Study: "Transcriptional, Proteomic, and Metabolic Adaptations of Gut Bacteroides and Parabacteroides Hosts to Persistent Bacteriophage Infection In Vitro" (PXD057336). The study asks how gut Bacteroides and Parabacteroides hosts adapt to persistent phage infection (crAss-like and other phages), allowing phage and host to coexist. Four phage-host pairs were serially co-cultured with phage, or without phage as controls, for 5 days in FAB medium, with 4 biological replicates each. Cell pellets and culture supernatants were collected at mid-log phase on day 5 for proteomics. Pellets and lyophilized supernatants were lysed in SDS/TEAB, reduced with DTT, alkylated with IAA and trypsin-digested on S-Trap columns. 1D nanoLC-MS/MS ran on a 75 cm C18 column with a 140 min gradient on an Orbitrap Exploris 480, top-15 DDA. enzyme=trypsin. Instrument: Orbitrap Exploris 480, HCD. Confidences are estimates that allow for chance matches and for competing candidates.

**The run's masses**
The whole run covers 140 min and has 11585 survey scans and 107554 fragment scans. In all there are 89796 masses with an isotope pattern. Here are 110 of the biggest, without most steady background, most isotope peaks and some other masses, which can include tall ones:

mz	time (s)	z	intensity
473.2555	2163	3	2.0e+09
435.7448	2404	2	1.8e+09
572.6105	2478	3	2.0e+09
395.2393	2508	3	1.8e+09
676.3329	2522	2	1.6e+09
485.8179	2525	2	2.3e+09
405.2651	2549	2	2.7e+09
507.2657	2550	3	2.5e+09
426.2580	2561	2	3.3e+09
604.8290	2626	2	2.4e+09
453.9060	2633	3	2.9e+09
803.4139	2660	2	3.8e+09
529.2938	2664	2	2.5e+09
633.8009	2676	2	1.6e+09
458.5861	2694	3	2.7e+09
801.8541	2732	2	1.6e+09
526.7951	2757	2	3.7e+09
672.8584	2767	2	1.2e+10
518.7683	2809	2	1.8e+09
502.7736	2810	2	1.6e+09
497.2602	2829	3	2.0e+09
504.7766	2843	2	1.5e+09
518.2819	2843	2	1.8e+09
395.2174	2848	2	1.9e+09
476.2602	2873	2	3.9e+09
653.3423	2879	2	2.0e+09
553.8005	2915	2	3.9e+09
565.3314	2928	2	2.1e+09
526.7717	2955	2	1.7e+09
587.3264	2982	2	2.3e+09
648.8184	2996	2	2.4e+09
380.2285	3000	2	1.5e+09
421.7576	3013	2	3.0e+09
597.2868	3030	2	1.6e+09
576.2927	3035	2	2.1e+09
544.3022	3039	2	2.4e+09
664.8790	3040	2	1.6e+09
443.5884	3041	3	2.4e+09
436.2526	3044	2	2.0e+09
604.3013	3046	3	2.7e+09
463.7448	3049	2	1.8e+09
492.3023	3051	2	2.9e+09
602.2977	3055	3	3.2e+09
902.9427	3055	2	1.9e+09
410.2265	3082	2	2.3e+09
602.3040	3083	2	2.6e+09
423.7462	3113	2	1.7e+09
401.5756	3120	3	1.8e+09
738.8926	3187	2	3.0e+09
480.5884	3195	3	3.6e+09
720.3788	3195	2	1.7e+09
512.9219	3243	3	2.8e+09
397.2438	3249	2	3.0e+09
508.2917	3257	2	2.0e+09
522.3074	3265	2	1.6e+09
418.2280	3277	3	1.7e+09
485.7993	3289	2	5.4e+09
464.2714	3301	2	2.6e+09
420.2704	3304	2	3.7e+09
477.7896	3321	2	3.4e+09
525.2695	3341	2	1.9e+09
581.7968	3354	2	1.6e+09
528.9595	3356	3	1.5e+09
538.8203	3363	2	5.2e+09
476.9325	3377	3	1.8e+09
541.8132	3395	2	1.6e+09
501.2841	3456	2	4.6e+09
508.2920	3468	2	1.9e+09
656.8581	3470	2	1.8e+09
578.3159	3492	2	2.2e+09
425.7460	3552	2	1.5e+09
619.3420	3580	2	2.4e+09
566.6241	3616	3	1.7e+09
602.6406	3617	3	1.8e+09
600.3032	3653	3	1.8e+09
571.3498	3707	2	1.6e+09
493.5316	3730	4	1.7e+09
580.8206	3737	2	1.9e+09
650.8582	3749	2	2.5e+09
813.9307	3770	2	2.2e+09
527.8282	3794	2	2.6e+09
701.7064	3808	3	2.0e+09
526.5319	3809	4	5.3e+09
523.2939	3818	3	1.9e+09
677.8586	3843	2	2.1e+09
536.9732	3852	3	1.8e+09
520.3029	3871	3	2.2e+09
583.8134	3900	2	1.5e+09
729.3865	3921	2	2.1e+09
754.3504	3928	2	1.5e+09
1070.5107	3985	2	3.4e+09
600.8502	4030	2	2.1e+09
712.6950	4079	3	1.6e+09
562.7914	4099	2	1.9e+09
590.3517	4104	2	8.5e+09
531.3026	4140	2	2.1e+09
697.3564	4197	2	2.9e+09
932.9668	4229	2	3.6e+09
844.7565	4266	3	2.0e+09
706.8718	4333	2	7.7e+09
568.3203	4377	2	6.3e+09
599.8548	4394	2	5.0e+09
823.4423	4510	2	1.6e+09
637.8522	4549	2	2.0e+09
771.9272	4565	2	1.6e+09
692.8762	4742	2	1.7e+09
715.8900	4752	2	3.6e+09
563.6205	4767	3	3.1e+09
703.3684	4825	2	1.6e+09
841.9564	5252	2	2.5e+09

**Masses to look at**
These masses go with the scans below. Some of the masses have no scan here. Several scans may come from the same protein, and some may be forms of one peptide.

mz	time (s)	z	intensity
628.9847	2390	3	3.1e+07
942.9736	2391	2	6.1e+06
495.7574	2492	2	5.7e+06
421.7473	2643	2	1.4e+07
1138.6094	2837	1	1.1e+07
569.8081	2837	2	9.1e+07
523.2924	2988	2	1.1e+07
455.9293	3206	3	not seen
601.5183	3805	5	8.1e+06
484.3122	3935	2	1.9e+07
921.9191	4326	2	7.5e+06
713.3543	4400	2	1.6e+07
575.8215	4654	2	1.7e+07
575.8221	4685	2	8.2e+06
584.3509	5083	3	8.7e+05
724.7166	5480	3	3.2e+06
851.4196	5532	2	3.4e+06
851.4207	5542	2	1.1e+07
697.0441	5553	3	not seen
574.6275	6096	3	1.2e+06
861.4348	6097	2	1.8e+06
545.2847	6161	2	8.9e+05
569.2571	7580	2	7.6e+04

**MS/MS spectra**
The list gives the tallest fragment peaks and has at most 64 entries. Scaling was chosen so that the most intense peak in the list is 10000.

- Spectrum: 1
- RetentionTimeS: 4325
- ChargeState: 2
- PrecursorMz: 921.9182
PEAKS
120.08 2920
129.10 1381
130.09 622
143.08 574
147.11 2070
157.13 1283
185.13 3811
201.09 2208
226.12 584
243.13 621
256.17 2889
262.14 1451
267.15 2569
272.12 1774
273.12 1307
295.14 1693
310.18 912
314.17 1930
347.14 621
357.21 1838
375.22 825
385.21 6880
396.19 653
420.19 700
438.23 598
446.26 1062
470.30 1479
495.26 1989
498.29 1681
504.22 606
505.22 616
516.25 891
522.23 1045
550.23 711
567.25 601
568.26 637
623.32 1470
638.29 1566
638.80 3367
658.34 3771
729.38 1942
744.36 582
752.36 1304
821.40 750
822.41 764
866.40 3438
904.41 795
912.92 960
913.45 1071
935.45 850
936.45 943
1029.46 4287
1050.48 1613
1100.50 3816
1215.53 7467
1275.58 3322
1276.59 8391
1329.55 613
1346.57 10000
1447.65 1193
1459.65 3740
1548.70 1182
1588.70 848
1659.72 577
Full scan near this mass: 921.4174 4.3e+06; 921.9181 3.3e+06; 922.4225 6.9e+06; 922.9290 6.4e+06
Peak assignments: no ion series assigned
Top hit: unidentified
A peptide near this m/z would explain some peaks: LAAEIMDAYNEQGGAYK/2 at m/z 922.43, with y1 147.11, b2 185.13, b3 256.17, y2 310.18, b4 385.21, y4 438.23, y5 495.26, b5 498.29, y6 623.32, b7 744.36, y7 752.36, y8 866.40, y9 1029.46, y10 1100.50, y11 1215.53, y12 1346.57, y13 1459.65, y14 1588.70, y15 1659.72

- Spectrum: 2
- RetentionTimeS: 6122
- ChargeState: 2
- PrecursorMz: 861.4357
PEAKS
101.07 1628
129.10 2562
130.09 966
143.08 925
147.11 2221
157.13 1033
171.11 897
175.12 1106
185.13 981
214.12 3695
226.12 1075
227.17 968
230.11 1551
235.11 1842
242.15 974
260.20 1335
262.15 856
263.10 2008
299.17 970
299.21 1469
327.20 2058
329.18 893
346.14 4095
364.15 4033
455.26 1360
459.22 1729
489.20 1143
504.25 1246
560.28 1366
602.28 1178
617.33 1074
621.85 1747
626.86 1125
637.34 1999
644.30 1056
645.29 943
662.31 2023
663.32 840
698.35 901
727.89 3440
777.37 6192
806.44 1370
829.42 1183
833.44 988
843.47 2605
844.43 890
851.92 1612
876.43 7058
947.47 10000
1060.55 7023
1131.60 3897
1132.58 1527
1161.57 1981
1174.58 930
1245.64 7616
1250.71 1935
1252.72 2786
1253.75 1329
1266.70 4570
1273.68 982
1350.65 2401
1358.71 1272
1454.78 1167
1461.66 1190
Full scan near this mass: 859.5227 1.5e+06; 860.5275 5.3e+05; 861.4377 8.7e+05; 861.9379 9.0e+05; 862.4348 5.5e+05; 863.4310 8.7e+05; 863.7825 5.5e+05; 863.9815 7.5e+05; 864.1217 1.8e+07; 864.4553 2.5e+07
Peak assignments:
y1	175.12
y2	262.15
y4	504.25
y5	617.33
y6	777.37
y7	876.43
y8	947.47
y9	1060.55
y10	1131.60
y11	1245.64
y12	1358.71
b2	263.10
b3	364.15
b6	662.31
b3-H2O	346.14
b4-H2O	459.22
b6-H2O	644.30
b6-NH3	645.29
a2	235.11
int AL-CO	157.13
int AV	171.11
int AL	185.13
int INA	299.17
int TIN	329.18
imm(Q)	101.07
Top hit: DFTINALAVC(cam)LNQSR
Confidence: confident, 99%
Source protein: HD domain-containing protein (DWZ32_15470, A0AB37M6L0, Bacteroides intestinalis)

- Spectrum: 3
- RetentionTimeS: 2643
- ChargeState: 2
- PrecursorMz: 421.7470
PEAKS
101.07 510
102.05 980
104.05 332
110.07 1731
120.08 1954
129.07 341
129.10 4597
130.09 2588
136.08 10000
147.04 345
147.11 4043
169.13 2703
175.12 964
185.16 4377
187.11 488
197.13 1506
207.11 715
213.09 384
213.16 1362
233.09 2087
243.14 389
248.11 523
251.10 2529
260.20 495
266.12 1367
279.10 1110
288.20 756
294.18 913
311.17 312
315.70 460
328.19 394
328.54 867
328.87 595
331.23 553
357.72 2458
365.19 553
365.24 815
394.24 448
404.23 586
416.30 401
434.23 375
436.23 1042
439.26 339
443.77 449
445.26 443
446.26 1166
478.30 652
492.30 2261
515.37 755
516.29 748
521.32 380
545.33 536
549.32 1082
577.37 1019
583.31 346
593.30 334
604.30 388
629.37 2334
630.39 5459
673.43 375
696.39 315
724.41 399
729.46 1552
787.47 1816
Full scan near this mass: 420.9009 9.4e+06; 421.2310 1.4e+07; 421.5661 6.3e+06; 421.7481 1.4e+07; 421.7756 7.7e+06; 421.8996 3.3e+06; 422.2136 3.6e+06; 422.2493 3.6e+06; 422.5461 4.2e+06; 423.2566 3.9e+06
Peak assignments:
y1	147.11
y2	294.18
y4	478.30
y5	577.37
y6^2	357.72
b2	129.07
b3	266.12
b4	365.19
b5	436.23
b6	549.32
b7	696.39
y1-H2O	129.10
y1-NH3	130.09
b3-H2O	248.11
a2	101.07
a6	521.32
imm(H)	110.07
imm(F)	120.08
Top hit: GAHVALFK
Confidence: confident, 99%
Source protein: HD domain-containing protein (DWZ32_15470, A0AB37M6L0, Bacteroides intestinalis)

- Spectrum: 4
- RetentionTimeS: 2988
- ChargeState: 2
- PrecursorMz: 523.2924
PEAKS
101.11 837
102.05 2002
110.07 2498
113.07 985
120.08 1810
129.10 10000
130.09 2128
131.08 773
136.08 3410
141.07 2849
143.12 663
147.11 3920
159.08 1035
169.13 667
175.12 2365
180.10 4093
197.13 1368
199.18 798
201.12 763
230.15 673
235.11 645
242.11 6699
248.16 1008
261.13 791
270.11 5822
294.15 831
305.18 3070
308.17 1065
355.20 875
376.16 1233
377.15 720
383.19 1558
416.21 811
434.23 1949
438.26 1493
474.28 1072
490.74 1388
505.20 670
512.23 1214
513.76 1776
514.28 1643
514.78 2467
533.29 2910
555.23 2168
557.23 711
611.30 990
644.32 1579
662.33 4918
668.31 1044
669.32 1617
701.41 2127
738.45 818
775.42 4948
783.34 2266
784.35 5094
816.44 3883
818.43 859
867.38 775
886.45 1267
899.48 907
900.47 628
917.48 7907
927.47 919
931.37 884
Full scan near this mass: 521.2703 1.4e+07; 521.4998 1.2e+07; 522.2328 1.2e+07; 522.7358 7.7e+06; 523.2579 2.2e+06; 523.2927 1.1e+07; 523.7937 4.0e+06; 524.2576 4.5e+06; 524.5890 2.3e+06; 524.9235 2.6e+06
Peak assignments:
y1	175.12
y3	474.28
y5	701.41
y6	816.44
y7	917.48
b2	230.15
y7-H2O	899.48
a1	101.11
precursor-H2O^2	514.28
precursor-NH3^2	514.78
Top hit: KTDNLWLR
Confidence: confident, 99%
Source protein: HD domain-containing protein (DWZ32_15470, A0AB37M6L0, Bacteroides intestinalis)
Likely also present: LM(ox)DIGC(cam)YR/2 at m/z 522.24, with b2 261.13, b3 376.16, y4 555.23, y5 668.31, y6 783.34

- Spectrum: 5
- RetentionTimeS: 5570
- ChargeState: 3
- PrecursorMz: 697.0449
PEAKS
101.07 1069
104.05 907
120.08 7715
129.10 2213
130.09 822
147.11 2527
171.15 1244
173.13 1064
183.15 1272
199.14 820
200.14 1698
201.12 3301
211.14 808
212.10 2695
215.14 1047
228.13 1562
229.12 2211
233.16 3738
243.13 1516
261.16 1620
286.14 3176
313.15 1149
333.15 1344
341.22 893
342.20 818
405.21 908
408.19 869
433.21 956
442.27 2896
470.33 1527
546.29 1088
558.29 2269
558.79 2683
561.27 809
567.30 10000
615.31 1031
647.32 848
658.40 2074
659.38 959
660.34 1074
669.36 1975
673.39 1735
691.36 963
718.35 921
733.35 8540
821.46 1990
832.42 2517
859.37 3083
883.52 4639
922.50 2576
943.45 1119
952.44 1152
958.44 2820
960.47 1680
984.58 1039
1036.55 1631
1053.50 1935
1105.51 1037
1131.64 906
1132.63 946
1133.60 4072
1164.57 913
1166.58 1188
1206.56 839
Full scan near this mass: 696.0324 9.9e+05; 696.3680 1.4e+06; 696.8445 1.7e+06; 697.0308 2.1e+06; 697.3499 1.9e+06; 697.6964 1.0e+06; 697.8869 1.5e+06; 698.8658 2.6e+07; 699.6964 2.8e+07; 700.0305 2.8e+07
Peak assignments: no ion series assigned
Top hit: no reliable match
A peptide near this m/z would explain some peaks: DLGFQVPDINM(ox)K/2 at m/z 696.85, with y1 147.11, b2 229.12, b3 286.14, y3 408.19, b4 433.21, b5 561.27, b6 660.34, y6 733.35, y7 832.42, y10 1164.57

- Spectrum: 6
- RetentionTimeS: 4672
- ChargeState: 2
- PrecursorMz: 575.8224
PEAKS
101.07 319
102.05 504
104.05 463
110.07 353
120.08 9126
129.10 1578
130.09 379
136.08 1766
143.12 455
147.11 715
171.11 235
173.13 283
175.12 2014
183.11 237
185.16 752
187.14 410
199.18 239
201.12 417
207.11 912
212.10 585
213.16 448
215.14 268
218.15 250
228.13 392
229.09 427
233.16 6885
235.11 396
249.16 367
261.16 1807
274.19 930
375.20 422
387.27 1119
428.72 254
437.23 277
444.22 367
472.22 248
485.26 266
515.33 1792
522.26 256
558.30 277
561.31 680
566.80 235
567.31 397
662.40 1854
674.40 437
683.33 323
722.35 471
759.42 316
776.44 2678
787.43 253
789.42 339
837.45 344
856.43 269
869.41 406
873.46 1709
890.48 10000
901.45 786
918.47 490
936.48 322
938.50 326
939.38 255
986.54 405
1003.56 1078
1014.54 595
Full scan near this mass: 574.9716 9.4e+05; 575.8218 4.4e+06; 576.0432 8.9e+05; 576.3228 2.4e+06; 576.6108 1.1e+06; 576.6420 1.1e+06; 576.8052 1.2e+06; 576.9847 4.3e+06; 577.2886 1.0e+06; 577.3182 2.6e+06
Peak assignments:
y1	175.12
y2	274.19
y3	387.27
y4	515.33
y5	662.40
y6	776.44
y7	890.48
y8	1003.56
b2	261.16
b3	375.20
y6-NH3	759.42
y7-NH3	873.46
y7-NH3^2	437.23
y8-NH3	986.54
b4-NH3	472.22
a2	233.16
precursor-NH3^2	567.31
int LV-CO	185.16
int LV	213.16
int LN	228.13
int NN	229.09
imm(Q)	101.07
imm(F)	120.08
Top hit: FLNNFQLVR
Confidence: confident, 99%
Source protein: HD domain-containing protein (DWZ32_15470, A0AB37M6L0, Bacteroides intestinalis)
Likely also present: SFEDLPAAFR/2 at m/z 576.79, with b2 235.11, y5 561.31, y6 674.40, y7 789.42, y8 918.47

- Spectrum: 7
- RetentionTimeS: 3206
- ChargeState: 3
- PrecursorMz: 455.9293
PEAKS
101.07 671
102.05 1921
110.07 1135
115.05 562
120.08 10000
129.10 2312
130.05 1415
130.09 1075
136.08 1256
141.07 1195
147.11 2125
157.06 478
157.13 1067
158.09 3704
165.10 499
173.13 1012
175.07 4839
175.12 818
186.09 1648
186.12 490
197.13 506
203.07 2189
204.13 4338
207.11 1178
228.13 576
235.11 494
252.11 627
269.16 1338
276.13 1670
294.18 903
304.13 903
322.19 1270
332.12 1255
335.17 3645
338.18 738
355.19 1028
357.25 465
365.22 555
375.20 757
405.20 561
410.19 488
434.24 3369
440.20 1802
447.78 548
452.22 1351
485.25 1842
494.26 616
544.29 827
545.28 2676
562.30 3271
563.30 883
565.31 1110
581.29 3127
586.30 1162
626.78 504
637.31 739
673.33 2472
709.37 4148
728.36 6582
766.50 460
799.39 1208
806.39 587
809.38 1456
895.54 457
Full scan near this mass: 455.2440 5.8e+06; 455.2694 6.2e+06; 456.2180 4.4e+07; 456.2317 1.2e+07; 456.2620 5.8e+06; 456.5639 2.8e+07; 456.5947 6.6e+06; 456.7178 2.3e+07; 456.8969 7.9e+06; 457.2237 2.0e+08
Peak assignments: no ion series assigned
Top hit: no reliable match

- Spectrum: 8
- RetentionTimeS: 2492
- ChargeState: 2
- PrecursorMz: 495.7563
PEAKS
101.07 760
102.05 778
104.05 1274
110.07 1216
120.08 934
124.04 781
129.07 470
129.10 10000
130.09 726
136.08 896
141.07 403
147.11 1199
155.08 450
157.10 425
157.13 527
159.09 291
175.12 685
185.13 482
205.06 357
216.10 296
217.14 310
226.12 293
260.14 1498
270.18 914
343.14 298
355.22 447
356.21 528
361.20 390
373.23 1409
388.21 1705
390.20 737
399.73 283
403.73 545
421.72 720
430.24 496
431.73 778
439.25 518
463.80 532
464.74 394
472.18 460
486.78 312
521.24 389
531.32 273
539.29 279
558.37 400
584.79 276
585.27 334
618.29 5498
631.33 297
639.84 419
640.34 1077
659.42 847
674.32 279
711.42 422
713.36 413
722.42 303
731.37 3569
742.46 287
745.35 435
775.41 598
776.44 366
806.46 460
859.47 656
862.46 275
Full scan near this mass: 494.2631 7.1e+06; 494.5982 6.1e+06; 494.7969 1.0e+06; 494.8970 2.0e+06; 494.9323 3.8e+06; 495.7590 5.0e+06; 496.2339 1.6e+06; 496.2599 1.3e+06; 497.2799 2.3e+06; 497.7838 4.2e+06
Peak assignments:
y1	147.11
y3	390.20
y4	521.24
y5	618.29
y6	731.37
y7	859.47
y7^2	430.24
b2	260.14
b3	373.23
y1-H2O	129.10
y1-NH3	130.09
y6-H2O	713.36
b3-H2O	355.22
int PMN	343.14
imm(E)	102.05
imm(M)	104.05
Top hit: MKLPMNEK
Confidence: confident, 99%
Source protein: HD domain-containing protein (DWZ32_15470, A0AB37M6L0, Bacteroides intestinalis)

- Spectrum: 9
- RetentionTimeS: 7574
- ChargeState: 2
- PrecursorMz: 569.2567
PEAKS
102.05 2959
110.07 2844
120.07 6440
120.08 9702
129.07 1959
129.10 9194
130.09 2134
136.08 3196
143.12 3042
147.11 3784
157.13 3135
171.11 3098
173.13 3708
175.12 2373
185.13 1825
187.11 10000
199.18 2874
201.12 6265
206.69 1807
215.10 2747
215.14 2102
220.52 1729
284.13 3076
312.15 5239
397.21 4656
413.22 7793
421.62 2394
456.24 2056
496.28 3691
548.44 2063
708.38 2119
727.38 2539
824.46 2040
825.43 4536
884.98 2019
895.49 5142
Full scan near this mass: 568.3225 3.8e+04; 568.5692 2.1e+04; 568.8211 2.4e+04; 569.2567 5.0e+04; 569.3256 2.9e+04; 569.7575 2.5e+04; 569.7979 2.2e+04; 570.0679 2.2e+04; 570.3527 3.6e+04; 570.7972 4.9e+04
Peak assignments: no ion series assigned
Top hit: unassigned

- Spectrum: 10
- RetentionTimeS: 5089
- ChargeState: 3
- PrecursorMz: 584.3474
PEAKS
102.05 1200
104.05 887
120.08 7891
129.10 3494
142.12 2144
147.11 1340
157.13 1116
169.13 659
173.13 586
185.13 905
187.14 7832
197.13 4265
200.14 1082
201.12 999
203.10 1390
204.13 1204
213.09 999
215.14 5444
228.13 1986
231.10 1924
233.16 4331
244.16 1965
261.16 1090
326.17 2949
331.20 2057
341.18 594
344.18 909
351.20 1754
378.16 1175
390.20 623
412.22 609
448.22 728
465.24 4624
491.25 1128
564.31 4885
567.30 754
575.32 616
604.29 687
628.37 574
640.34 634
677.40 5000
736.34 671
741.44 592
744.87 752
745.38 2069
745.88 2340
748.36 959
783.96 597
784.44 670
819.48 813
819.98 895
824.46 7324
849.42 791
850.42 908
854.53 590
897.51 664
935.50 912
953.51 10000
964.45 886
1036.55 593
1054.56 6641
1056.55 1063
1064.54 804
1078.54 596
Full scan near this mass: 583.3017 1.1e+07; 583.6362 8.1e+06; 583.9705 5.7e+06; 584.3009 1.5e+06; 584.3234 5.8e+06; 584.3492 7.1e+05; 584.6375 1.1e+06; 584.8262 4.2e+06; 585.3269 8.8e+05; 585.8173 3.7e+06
Peak assignments:
y1	147.11
y3	331.20
y6	628.37
y7	741.44
y8	854.53
y14^2	783.96
y15^2	819.48
b2	185.13
b8	897.51
y1-H2O	129.10
a2	157.13
imm(E)	102.05
y15^2+i	819.98
Top hit: IADELNKIILSPIPSK
Confidence: fairly confident, 90%
Source protein: HD domain-containing protein (DWZ32_15470, A0AB37M6L0, Bacteroides intestinalis)
Likely also present: ITEFLVNFGK/2 at m/z 584.32, with y2 204.13, b2 215.14, y3 351.20, y4 465.24, b4 491.25, y5 564.31, y6 677.40, y7 824.46, y8 953.51, y9 1054.56

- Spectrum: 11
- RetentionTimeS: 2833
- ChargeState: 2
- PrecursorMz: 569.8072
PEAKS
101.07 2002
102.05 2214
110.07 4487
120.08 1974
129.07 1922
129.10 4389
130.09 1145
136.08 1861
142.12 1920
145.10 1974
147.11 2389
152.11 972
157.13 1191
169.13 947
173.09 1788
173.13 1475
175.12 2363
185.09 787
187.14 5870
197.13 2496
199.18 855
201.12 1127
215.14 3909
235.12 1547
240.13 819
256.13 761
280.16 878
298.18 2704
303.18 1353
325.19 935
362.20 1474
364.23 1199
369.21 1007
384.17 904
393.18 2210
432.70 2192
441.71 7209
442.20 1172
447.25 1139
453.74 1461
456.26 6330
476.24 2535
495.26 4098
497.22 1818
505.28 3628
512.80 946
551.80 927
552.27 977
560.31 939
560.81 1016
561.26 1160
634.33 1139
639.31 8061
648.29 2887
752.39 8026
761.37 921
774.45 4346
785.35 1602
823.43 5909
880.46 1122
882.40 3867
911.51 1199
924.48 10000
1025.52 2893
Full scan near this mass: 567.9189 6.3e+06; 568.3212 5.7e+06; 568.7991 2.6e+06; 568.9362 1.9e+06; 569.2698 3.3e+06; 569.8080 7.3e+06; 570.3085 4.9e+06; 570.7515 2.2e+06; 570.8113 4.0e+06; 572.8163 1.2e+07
Peak assignments:
y1	147.11
y4	362.20
y5	476.24
y6	639.31
y7	752.39
y8	823.43
y9	924.48
y10	1025.52
b2	215.14
y1-H2O	129.10
y1-NH3	130.09
y2-NH3	201.12
y9-H2O^2	453.74
b2-H2O	197.13
b3-H2O	298.18
b4-H2O	369.21
a2	187.14
precursor-H2O^2	560.81
int GA-CO	101.07
int GA	129.07
int TA-CO	145.10
int TA	173.09
imm(Y)	136.08
Top hit: LTTALYNSGAK
Confidence: confident, 99%
Source protein: Transcriptional regulator (DWZ32_11710, A0AB37MA37, Bacteroides intestinalis)

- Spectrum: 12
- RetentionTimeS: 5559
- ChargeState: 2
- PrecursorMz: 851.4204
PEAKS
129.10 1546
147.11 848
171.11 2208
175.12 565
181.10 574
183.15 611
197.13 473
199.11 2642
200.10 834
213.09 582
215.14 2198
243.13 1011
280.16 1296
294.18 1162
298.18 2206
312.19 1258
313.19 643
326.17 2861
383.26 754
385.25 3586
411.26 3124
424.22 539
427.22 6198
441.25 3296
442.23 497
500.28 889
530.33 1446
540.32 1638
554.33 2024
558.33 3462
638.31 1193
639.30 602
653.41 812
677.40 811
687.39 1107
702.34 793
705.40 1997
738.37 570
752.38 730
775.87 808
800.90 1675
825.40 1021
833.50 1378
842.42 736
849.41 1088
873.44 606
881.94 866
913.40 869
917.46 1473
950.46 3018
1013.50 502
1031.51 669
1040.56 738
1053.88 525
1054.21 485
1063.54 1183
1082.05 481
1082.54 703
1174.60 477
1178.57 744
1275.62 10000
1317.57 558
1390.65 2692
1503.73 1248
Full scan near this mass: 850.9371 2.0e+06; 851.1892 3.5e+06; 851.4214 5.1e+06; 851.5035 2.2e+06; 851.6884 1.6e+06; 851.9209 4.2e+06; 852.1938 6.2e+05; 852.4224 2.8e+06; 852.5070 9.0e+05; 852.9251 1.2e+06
Peak assignments:
y1	175.12
y3	385.25
y4	500.28
y6	702.34
y7	849.41
y8	950.46
y9	1063.54
y10	1178.57
y11	1275.62
y11^2	638.31
y12	1390.65
y13	1503.73
y14^2	800.90
b2	199.11
b3	312.19
b4	427.22
b6	639.30
b7	752.38
b12	1317.57
b2-H2O	181.10
b3-H2O	294.18
a2	171.11
precursor-H2O^2	842.42
int IT-H2O	197.13
int DP	213.09
int IT	215.14
int PLD	326.17
Top hit: TPLDPDITFSDDPLR
Confidence: confident, 99%
Source protein: HD domain-containing protein (DWZ32_15470, A0AB37M6L0, Bacteroides intestinalis)

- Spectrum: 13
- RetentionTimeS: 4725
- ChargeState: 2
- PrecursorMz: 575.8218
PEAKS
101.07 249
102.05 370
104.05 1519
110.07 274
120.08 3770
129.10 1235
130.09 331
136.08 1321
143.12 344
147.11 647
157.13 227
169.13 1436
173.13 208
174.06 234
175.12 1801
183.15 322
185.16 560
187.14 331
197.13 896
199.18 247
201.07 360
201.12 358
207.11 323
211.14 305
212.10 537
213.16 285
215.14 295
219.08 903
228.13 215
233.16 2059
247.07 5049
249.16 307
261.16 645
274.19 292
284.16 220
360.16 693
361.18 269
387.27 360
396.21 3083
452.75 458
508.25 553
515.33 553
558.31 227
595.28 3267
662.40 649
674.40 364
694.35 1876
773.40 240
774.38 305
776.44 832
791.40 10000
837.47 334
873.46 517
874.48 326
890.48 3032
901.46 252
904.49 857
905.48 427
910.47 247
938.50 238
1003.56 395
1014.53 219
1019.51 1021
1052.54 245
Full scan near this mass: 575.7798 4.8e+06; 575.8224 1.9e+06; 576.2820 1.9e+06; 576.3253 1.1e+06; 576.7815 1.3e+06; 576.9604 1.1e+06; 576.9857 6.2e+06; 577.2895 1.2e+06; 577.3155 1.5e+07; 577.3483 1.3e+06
Same precursor as scan 6. Recurring here: that scan's y1, y2, y3, y4, y5, y6, y7 and y8.
Peak assignments:
y1	175.12
y2	274.19
y3	387.27
y4	515.33
y5	662.40
y6	776.44
y7	890.48
y8	1003.56
b2	261.16
y7-NH3	873.46
a2	233.16
imm(Q)	101.07
imm(F)	120.08
Top hit: FLNNFQLVR
Confidence: confident, 99%
Source protein: HD domain-containing protein (DWZ32_15470, A0AB37M6L0, Bacteroides intestinalis)
Likely also present: MDLPVSFADR/2 at m/z 575.78, with b2 247.07, b3 360.16, y3 361.18, y4 508.25, y5 595.28, y6 694.35, y7 791.40, y8 904.49, y9 1019.51

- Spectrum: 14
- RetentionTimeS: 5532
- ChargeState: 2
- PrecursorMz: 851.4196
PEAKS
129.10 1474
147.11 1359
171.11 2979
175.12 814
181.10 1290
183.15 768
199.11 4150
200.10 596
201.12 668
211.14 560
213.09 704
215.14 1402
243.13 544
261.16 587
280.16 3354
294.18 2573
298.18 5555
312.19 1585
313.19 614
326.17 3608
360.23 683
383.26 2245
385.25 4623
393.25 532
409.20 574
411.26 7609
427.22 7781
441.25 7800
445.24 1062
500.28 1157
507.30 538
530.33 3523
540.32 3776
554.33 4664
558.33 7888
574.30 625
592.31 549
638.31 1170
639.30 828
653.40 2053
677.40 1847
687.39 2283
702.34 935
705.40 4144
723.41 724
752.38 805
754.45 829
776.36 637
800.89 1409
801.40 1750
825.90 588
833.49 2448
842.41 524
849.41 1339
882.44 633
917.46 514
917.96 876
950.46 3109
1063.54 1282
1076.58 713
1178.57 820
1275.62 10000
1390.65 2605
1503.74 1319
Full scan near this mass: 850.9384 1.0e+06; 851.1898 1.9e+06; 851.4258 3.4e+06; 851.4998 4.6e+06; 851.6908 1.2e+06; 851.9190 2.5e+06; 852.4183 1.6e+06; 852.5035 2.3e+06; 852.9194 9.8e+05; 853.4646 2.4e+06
The same precursor as scan 12 and at about the same time. The peaks in common include scan 12's y8, y9, y10, y11, y11^2, y12, y13 and y14^2.
Peak assignments:
y1	175.12
y3	385.25
y4	500.28
y6	702.34
y7	849.41
y8	950.46
y9	1063.54
y10	1178.57
y11	1275.62
y11^2	638.31
y12	1390.65
y13	1503.74
y14^2	800.89
b2	199.11
b3	312.19
b4	427.22
b6	639.30
b7	752.38
b2-H2O	181.10
b3-H2O	294.18
b4-H2O	409.20
a2	171.11
precursor-H2O^2	842.41
int PLD	326.17
y14^2+i	801.40
Top hit: TPLDPDITFSDDPLR
Confidence: confident, 99%
Source protein: HD domain-containing protein (DWZ32_15470, A0AB37M6L0, Bacteroides intestinalis)

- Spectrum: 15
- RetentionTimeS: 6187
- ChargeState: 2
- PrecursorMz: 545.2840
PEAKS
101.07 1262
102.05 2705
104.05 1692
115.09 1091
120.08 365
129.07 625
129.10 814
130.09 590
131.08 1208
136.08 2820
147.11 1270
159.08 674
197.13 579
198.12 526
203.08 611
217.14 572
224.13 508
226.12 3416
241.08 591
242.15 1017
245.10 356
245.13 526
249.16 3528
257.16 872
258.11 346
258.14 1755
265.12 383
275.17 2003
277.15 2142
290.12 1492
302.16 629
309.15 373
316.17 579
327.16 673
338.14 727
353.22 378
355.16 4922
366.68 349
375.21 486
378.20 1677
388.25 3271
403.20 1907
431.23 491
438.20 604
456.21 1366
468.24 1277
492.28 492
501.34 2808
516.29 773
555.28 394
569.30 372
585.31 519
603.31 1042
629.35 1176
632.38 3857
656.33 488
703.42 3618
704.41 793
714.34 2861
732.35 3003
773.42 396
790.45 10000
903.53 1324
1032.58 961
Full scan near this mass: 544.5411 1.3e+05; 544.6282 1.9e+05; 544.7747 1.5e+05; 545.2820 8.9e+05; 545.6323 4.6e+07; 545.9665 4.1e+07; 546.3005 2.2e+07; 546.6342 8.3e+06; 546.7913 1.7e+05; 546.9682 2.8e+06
Peak assignments: no ion series assigned
Top hit: no peptide assigned
A peptide near this m/z would explain some peaks: LYTPQEISAMILQK/3 at m/z 545.63, with y1 147.11, y2 275.17, b2 277.15, b3 378.20, y3 388.25, y4 501.34, b5 603.31, y5 632.38, y6 703.42, b6 732.35, y7 790.45, y8 903.53, y9 1032.58

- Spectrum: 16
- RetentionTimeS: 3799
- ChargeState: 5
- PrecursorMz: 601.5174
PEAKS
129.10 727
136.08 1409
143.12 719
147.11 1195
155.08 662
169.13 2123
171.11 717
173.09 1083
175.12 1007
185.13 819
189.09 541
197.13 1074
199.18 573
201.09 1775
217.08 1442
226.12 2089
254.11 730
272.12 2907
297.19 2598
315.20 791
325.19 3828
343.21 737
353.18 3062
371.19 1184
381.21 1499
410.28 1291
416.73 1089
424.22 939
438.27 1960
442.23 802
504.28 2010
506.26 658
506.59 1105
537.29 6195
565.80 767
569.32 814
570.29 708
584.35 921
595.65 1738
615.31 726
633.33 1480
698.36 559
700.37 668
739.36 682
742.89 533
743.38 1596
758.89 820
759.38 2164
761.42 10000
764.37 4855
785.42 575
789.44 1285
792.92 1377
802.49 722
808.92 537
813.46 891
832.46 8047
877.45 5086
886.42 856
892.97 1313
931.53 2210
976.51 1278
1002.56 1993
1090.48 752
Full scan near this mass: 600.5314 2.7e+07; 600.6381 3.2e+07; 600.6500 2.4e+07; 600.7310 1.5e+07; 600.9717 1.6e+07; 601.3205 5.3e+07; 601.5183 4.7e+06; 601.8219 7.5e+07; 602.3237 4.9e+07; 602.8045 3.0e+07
Peak assignments: no ion series assigned
Top hit: unknown
A peptide near this m/z would explain some peaks: AGPVLMEPIM(ox)K/2 at m/z 601.32, with y1 147.11, b3 226.12, b4 325.19, b5 438.27, y4 504.28, y5 633.33, b7 698.36, y6 764.37, y7 877.45, y8 976.51

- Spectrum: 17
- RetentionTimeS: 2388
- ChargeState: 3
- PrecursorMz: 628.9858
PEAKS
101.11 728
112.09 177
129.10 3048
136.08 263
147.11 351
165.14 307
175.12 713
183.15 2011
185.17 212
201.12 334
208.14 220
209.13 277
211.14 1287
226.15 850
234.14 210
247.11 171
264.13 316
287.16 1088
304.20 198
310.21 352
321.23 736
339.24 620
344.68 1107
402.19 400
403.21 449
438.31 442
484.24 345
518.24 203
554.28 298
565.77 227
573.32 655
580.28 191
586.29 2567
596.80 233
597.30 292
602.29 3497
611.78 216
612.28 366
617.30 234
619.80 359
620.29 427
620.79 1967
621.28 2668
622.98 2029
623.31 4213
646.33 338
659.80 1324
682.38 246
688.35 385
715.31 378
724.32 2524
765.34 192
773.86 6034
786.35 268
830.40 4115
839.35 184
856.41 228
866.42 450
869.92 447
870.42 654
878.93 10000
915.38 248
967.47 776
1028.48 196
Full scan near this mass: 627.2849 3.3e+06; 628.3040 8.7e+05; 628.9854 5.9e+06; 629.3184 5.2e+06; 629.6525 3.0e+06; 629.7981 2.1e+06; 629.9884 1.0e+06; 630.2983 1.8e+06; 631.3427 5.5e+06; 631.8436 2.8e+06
Peak assignments:
y1	175.12
y4	573.32
y4^2	287.16
y5	688.35
y5^2	344.68
y6^2	402.19
y10^2	602.29
y11^2	659.80
y12^2	724.32
y13^2	773.86
y14^2	830.40
y15^2	878.93
y15^3	586.29
b2	226.15
b3	339.24
b4	438.31
b6	682.38
y6-NH3	786.35
y7-NH3	915.38
y12-H2O^2	715.31
y13-NH3^2	765.34
y15-H2O^2	869.92
y15-NH3^2	870.42
b2-H2O	208.14
b2-NH3	209.13
b3-H2O	321.23
b4-NH3^2	211.14
a1	101.11
precursor-H2O^3	622.98
precursor-NH3^3	623.31
int PIV	310.21
int PIVED	554.28
imm(R-NH3)	112.09
Top hit: KPIVEDGTLEDDQNRR
Confidence: confident, 99%
Source protein: HD domain-containing protein (DWZ32_15470, A0AB37M6L0, Bacteroides intestinalis)
Likely also present: QYTGYKDMPR/2 at m/z 629.80, with y3 403.21, y4 518.24, y5 646.33, y7 866.42, y8 967.47

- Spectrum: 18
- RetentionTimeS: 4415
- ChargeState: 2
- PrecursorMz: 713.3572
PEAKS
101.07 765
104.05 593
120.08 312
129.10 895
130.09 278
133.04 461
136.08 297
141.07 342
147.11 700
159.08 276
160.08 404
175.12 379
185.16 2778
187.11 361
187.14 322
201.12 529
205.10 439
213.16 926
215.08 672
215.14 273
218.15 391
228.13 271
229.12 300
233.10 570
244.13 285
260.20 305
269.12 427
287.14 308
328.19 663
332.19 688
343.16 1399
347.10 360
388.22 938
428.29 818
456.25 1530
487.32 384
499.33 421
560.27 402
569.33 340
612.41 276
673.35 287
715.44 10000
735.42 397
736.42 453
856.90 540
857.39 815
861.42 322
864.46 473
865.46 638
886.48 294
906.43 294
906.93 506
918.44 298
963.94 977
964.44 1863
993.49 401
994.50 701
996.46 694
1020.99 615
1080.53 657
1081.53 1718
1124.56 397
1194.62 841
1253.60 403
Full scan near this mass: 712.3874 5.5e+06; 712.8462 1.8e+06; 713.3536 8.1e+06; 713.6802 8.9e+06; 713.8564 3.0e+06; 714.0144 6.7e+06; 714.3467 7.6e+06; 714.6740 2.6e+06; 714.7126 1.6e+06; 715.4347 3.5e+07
Peak assignments:
y1	175.12
y6	735.42
y7	864.46
y8	993.49
y9	1080.53
b2	233.10
b2-H2O	215.08
a2	205.10
imm(Q)	101.07
imm(M)	104.05
imm(F)	120.08
Top hit: MTLSEETFALQR
Confidence: fairly confident, 90%
Source protein: Transcriptional regulator (DWZ32_11710, A0AB37MA37, Bacteroides intestinalis)
Likely also present: VLDVC(cam)DALEKGDYETVGQK/3 at m/z 713.68, with y1 147.11, b2 213.16, b3 328.19, y3 332.19, y9 996.46, y10 1124.56, y11 1253.60

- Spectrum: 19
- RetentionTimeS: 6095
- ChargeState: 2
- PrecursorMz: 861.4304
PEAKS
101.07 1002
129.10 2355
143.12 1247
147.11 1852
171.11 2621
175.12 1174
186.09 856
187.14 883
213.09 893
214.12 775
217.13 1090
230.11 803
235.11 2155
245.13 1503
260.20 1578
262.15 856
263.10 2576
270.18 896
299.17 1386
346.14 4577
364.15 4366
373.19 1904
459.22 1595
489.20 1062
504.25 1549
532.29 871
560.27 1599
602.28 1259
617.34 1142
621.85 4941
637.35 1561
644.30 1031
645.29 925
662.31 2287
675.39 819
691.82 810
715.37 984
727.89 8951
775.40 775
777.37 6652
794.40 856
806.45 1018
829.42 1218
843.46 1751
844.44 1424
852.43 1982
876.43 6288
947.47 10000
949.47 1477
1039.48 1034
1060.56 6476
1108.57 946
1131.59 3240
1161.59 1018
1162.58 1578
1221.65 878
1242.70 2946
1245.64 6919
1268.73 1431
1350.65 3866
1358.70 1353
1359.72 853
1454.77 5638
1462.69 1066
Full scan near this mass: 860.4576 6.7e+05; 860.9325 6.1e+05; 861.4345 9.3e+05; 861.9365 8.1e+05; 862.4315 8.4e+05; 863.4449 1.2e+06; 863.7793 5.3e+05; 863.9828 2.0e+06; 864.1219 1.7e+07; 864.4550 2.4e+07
Same precursor as scan 2 and at about the same time. Shared peaks include that scan's y4, y5, y6, y7, y8, y9, y10 and y11.
Peak assignments:
y1	175.12
y2	262.15
y4	504.25
y5	617.34
y6	777.37
y7	876.43
y8	947.47
y9	1060.56
y10	1131.59
y11	1245.64
b2	263.10
b3	364.15
b6	662.31
b7	775.40
b3-H2O	346.14
b4-H2O	459.22
b6-H2O	644.30
b6-NH3	645.29
a2	235.11
precursor-H2O^2	852.43
int AV-CO	143.12
int AV	171.11
int NA	186.09
int INA	299.17
int VC(cam)L	373.19
imm(Q)	101.07
Top hit: DFTINALAVC(cam)LNQSR
Confidence: confident, 99%
Source protein: HD domain-containing protein (DWZ32_15470, A0AB37M6L0, Bacteroides intestinalis)

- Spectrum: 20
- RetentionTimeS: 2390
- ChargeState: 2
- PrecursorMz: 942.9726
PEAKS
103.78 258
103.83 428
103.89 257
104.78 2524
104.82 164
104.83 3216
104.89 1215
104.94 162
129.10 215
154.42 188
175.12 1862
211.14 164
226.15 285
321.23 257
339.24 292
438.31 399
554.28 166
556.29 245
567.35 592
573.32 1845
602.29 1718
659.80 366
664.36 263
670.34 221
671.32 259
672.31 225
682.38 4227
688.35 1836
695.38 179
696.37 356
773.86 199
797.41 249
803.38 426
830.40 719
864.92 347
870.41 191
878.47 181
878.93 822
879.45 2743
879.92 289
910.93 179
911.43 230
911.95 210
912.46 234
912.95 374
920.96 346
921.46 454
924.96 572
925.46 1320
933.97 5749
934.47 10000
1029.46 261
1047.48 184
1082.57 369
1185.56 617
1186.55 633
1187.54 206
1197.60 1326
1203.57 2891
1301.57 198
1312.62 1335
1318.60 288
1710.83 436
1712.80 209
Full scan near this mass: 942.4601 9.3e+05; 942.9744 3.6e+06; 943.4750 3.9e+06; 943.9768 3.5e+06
The same neutral mass as scan 17, at another charge and at about the same time. The peaks in common include scan 17's y1, y4, y5, y10^2, y11^2, y13^2, y14^2 and y15^2.
Peak assignments:
y1	175.12
y4	573.32
y5	688.35
y6	803.38
y10	1203.57
y10^2	602.29
y11	1318.60
y11^2	659.80
y13^2	773.86
y14^2	830.40
y15^2	878.93
b2	226.15
b3	339.24
b4	438.31
b5	567.35
b6	682.38
b10	1082.57
b11	1197.60
b12	1312.62
b15	1710.83
y4-NH3	556.29
y5-H2O	670.34
y5-NH3	671.32
y10-H2O	1185.56
y10-NH3	1186.55
y11-NH3	1301.57
y15-NH3^2	870.41
b3-H2O	321.23
b6-H2O	664.36
precursor-H2O^2	933.97
precursor-NH3^2	934.47
int PI	211.14
int PIVED	554.28
Top hit: KPIVEDGTLEDDQNRR
Confidence: confident, 99%
Source protein: HD domain-containing protein (DWZ32_15470, A0AB37M6L0, Bacteroides intestinalis)

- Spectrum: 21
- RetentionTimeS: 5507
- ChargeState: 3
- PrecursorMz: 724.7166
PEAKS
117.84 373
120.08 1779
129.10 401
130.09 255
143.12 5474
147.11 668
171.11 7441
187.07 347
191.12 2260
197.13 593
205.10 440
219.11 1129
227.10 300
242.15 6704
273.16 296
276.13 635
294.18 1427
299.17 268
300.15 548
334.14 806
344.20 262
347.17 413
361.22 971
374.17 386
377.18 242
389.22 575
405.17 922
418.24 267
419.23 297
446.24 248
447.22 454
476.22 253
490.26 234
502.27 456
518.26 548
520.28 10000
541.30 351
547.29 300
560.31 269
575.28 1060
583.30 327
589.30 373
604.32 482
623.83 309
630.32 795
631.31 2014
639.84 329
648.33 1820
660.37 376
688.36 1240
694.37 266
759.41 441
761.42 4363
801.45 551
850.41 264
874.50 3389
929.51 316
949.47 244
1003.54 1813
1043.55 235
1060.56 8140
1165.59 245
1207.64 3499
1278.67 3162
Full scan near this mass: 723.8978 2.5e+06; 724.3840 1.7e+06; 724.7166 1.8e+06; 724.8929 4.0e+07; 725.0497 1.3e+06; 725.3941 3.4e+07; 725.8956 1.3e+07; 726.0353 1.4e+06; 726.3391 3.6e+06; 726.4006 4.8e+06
Peak assignments:
y6^2	361.22
y10	1207.64
y10^2	604.32
int GSK	273.16
Top hit: GLLGSKYFVQTC(cam)PFVSQIK
Confidence: doubtful, 35%
Other candidates: none of these (leaning, 65%)
Source protein: Aminopeptidase (BT_2189, Q8A5P9, Bacteroides thetaiotaomicron), if the peptide is right

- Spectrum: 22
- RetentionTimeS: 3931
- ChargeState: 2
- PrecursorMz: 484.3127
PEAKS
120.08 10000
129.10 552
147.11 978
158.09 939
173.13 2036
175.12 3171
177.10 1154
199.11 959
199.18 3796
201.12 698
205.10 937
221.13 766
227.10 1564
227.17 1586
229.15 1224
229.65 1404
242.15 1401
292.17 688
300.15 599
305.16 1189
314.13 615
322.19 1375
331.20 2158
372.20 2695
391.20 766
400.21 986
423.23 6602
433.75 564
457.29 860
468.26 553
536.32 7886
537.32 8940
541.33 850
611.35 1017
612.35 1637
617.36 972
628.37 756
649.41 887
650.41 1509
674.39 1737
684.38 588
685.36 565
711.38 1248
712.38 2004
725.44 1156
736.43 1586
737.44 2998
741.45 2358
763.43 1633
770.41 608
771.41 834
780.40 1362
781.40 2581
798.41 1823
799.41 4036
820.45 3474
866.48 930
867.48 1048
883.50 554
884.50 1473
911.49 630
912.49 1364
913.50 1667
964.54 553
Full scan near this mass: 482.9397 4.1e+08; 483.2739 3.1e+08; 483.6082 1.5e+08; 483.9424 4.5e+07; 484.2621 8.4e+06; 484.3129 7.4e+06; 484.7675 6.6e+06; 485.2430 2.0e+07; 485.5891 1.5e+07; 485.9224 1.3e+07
Compared with scan 10, this peptide measures about 783.41 Da lighter. Recurring here: scan 10's y1, y3, y6 and y7.
Peak assignments:
y1	147.11
y3	331.20
y5	541.33
y6	628.37
y7	741.45
b2	227.17
y1-H2O	129.10
a2	199.18
Top hit: IILSPIPSK
Confidence: fairly confident, 90%
Source protein: HD domain-containing protein (DWZ32_15470, A0AB37M6L0, Bacteroides intestinalis)
Likely also present: TNRIPESIITFR/3 at m/z 482.94, with y1 175.12, y2 322.19, b3 372.20, y3 423.23, y4 536.32, b6 711.38, y6 736.43, b7 798.41, b8 911.49

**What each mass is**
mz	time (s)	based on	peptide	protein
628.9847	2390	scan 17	KPIVEDGTLEDDQNRR	HD domain-containing protein (A0AB37M6L0)
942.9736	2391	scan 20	KPIVEDGTLEDDQNRR	HD domain-containing protein (A0AB37M6L0)
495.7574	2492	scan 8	MKLPMNEK	HD domain-containing protein (A0AB37M6L0)
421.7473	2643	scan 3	GAHVALFK	HD domain-containing protein (A0AB37M6L0)
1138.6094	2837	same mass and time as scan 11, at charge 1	LTTALYNSGAK	Transcriptional regulator (A0AB37MA37)
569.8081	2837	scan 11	LTTALYNSGAK	Transcriptional regulator (A0AB37MA37)
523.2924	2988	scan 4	KTDNLWLR	HD domain-containing protein (A0AB37M6L0)
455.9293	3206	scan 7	unknown	-
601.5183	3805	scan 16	unknown	-
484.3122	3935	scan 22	IILSPIPSK	HD domain-containing protein (A0AB37M6L0)
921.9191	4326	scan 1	unknown	-
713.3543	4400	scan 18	MTLSEETFALQR	Transcriptional regulator (A0AB37MA37)
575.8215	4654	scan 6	FLNNFQLVR	HD domain-containing protein (A0AB37M6L0)
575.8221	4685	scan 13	FLNNFQLVR	HD domain-containing protein (A0AB37M6L0)
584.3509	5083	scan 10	IADELNKIILSPIPSK	HD domain-containing protein (A0AB37M6L0)
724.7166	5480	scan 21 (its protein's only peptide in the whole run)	GLLGSKYFVQTC(cam)PFVSQIK (only a guess)	Aminopeptidase (Q8A5P9), if the peptide is right (rests on one peptide)
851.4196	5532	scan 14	TPLDPDITFSDDPLR	HD domain-containing protein (A0AB37M6L0)
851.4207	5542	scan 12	TPLDPDITFSDDPLR	HD domain-containing protein (A0AB37M6L0)
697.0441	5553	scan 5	unknown	-
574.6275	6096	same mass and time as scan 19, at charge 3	DFTINALAVC(cam)LNQSR	HD domain-containing protein (A0AB37M6L0)
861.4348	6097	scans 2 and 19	DFTINALAVC(cam)LNQSR	HD domain-containing protein (A0AB37M6L0)
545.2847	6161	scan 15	unknown	-
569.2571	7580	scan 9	unknown	-

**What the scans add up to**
- Scans 2, 3, 4, 6, 8, 10, 12, 13, 14, 17, 19, 20 and 22: 9 peptides of HD domain-containing protein (DWZ32_15470, A0AB37M6L0, Bacteroides intestinalis). These scans cover residues 73-80, 110-140, 161-175, 213-228, 277-284, 326-333 and 393-401 of its 483 residues.
- Scans 11 and 18: 2 peptides of Transcriptional regulator (DWZ32_11710, A0AB37MA37, Bacteroides intestinalis). These scans cover residues 1-12 and 42-52 of its 162 residues.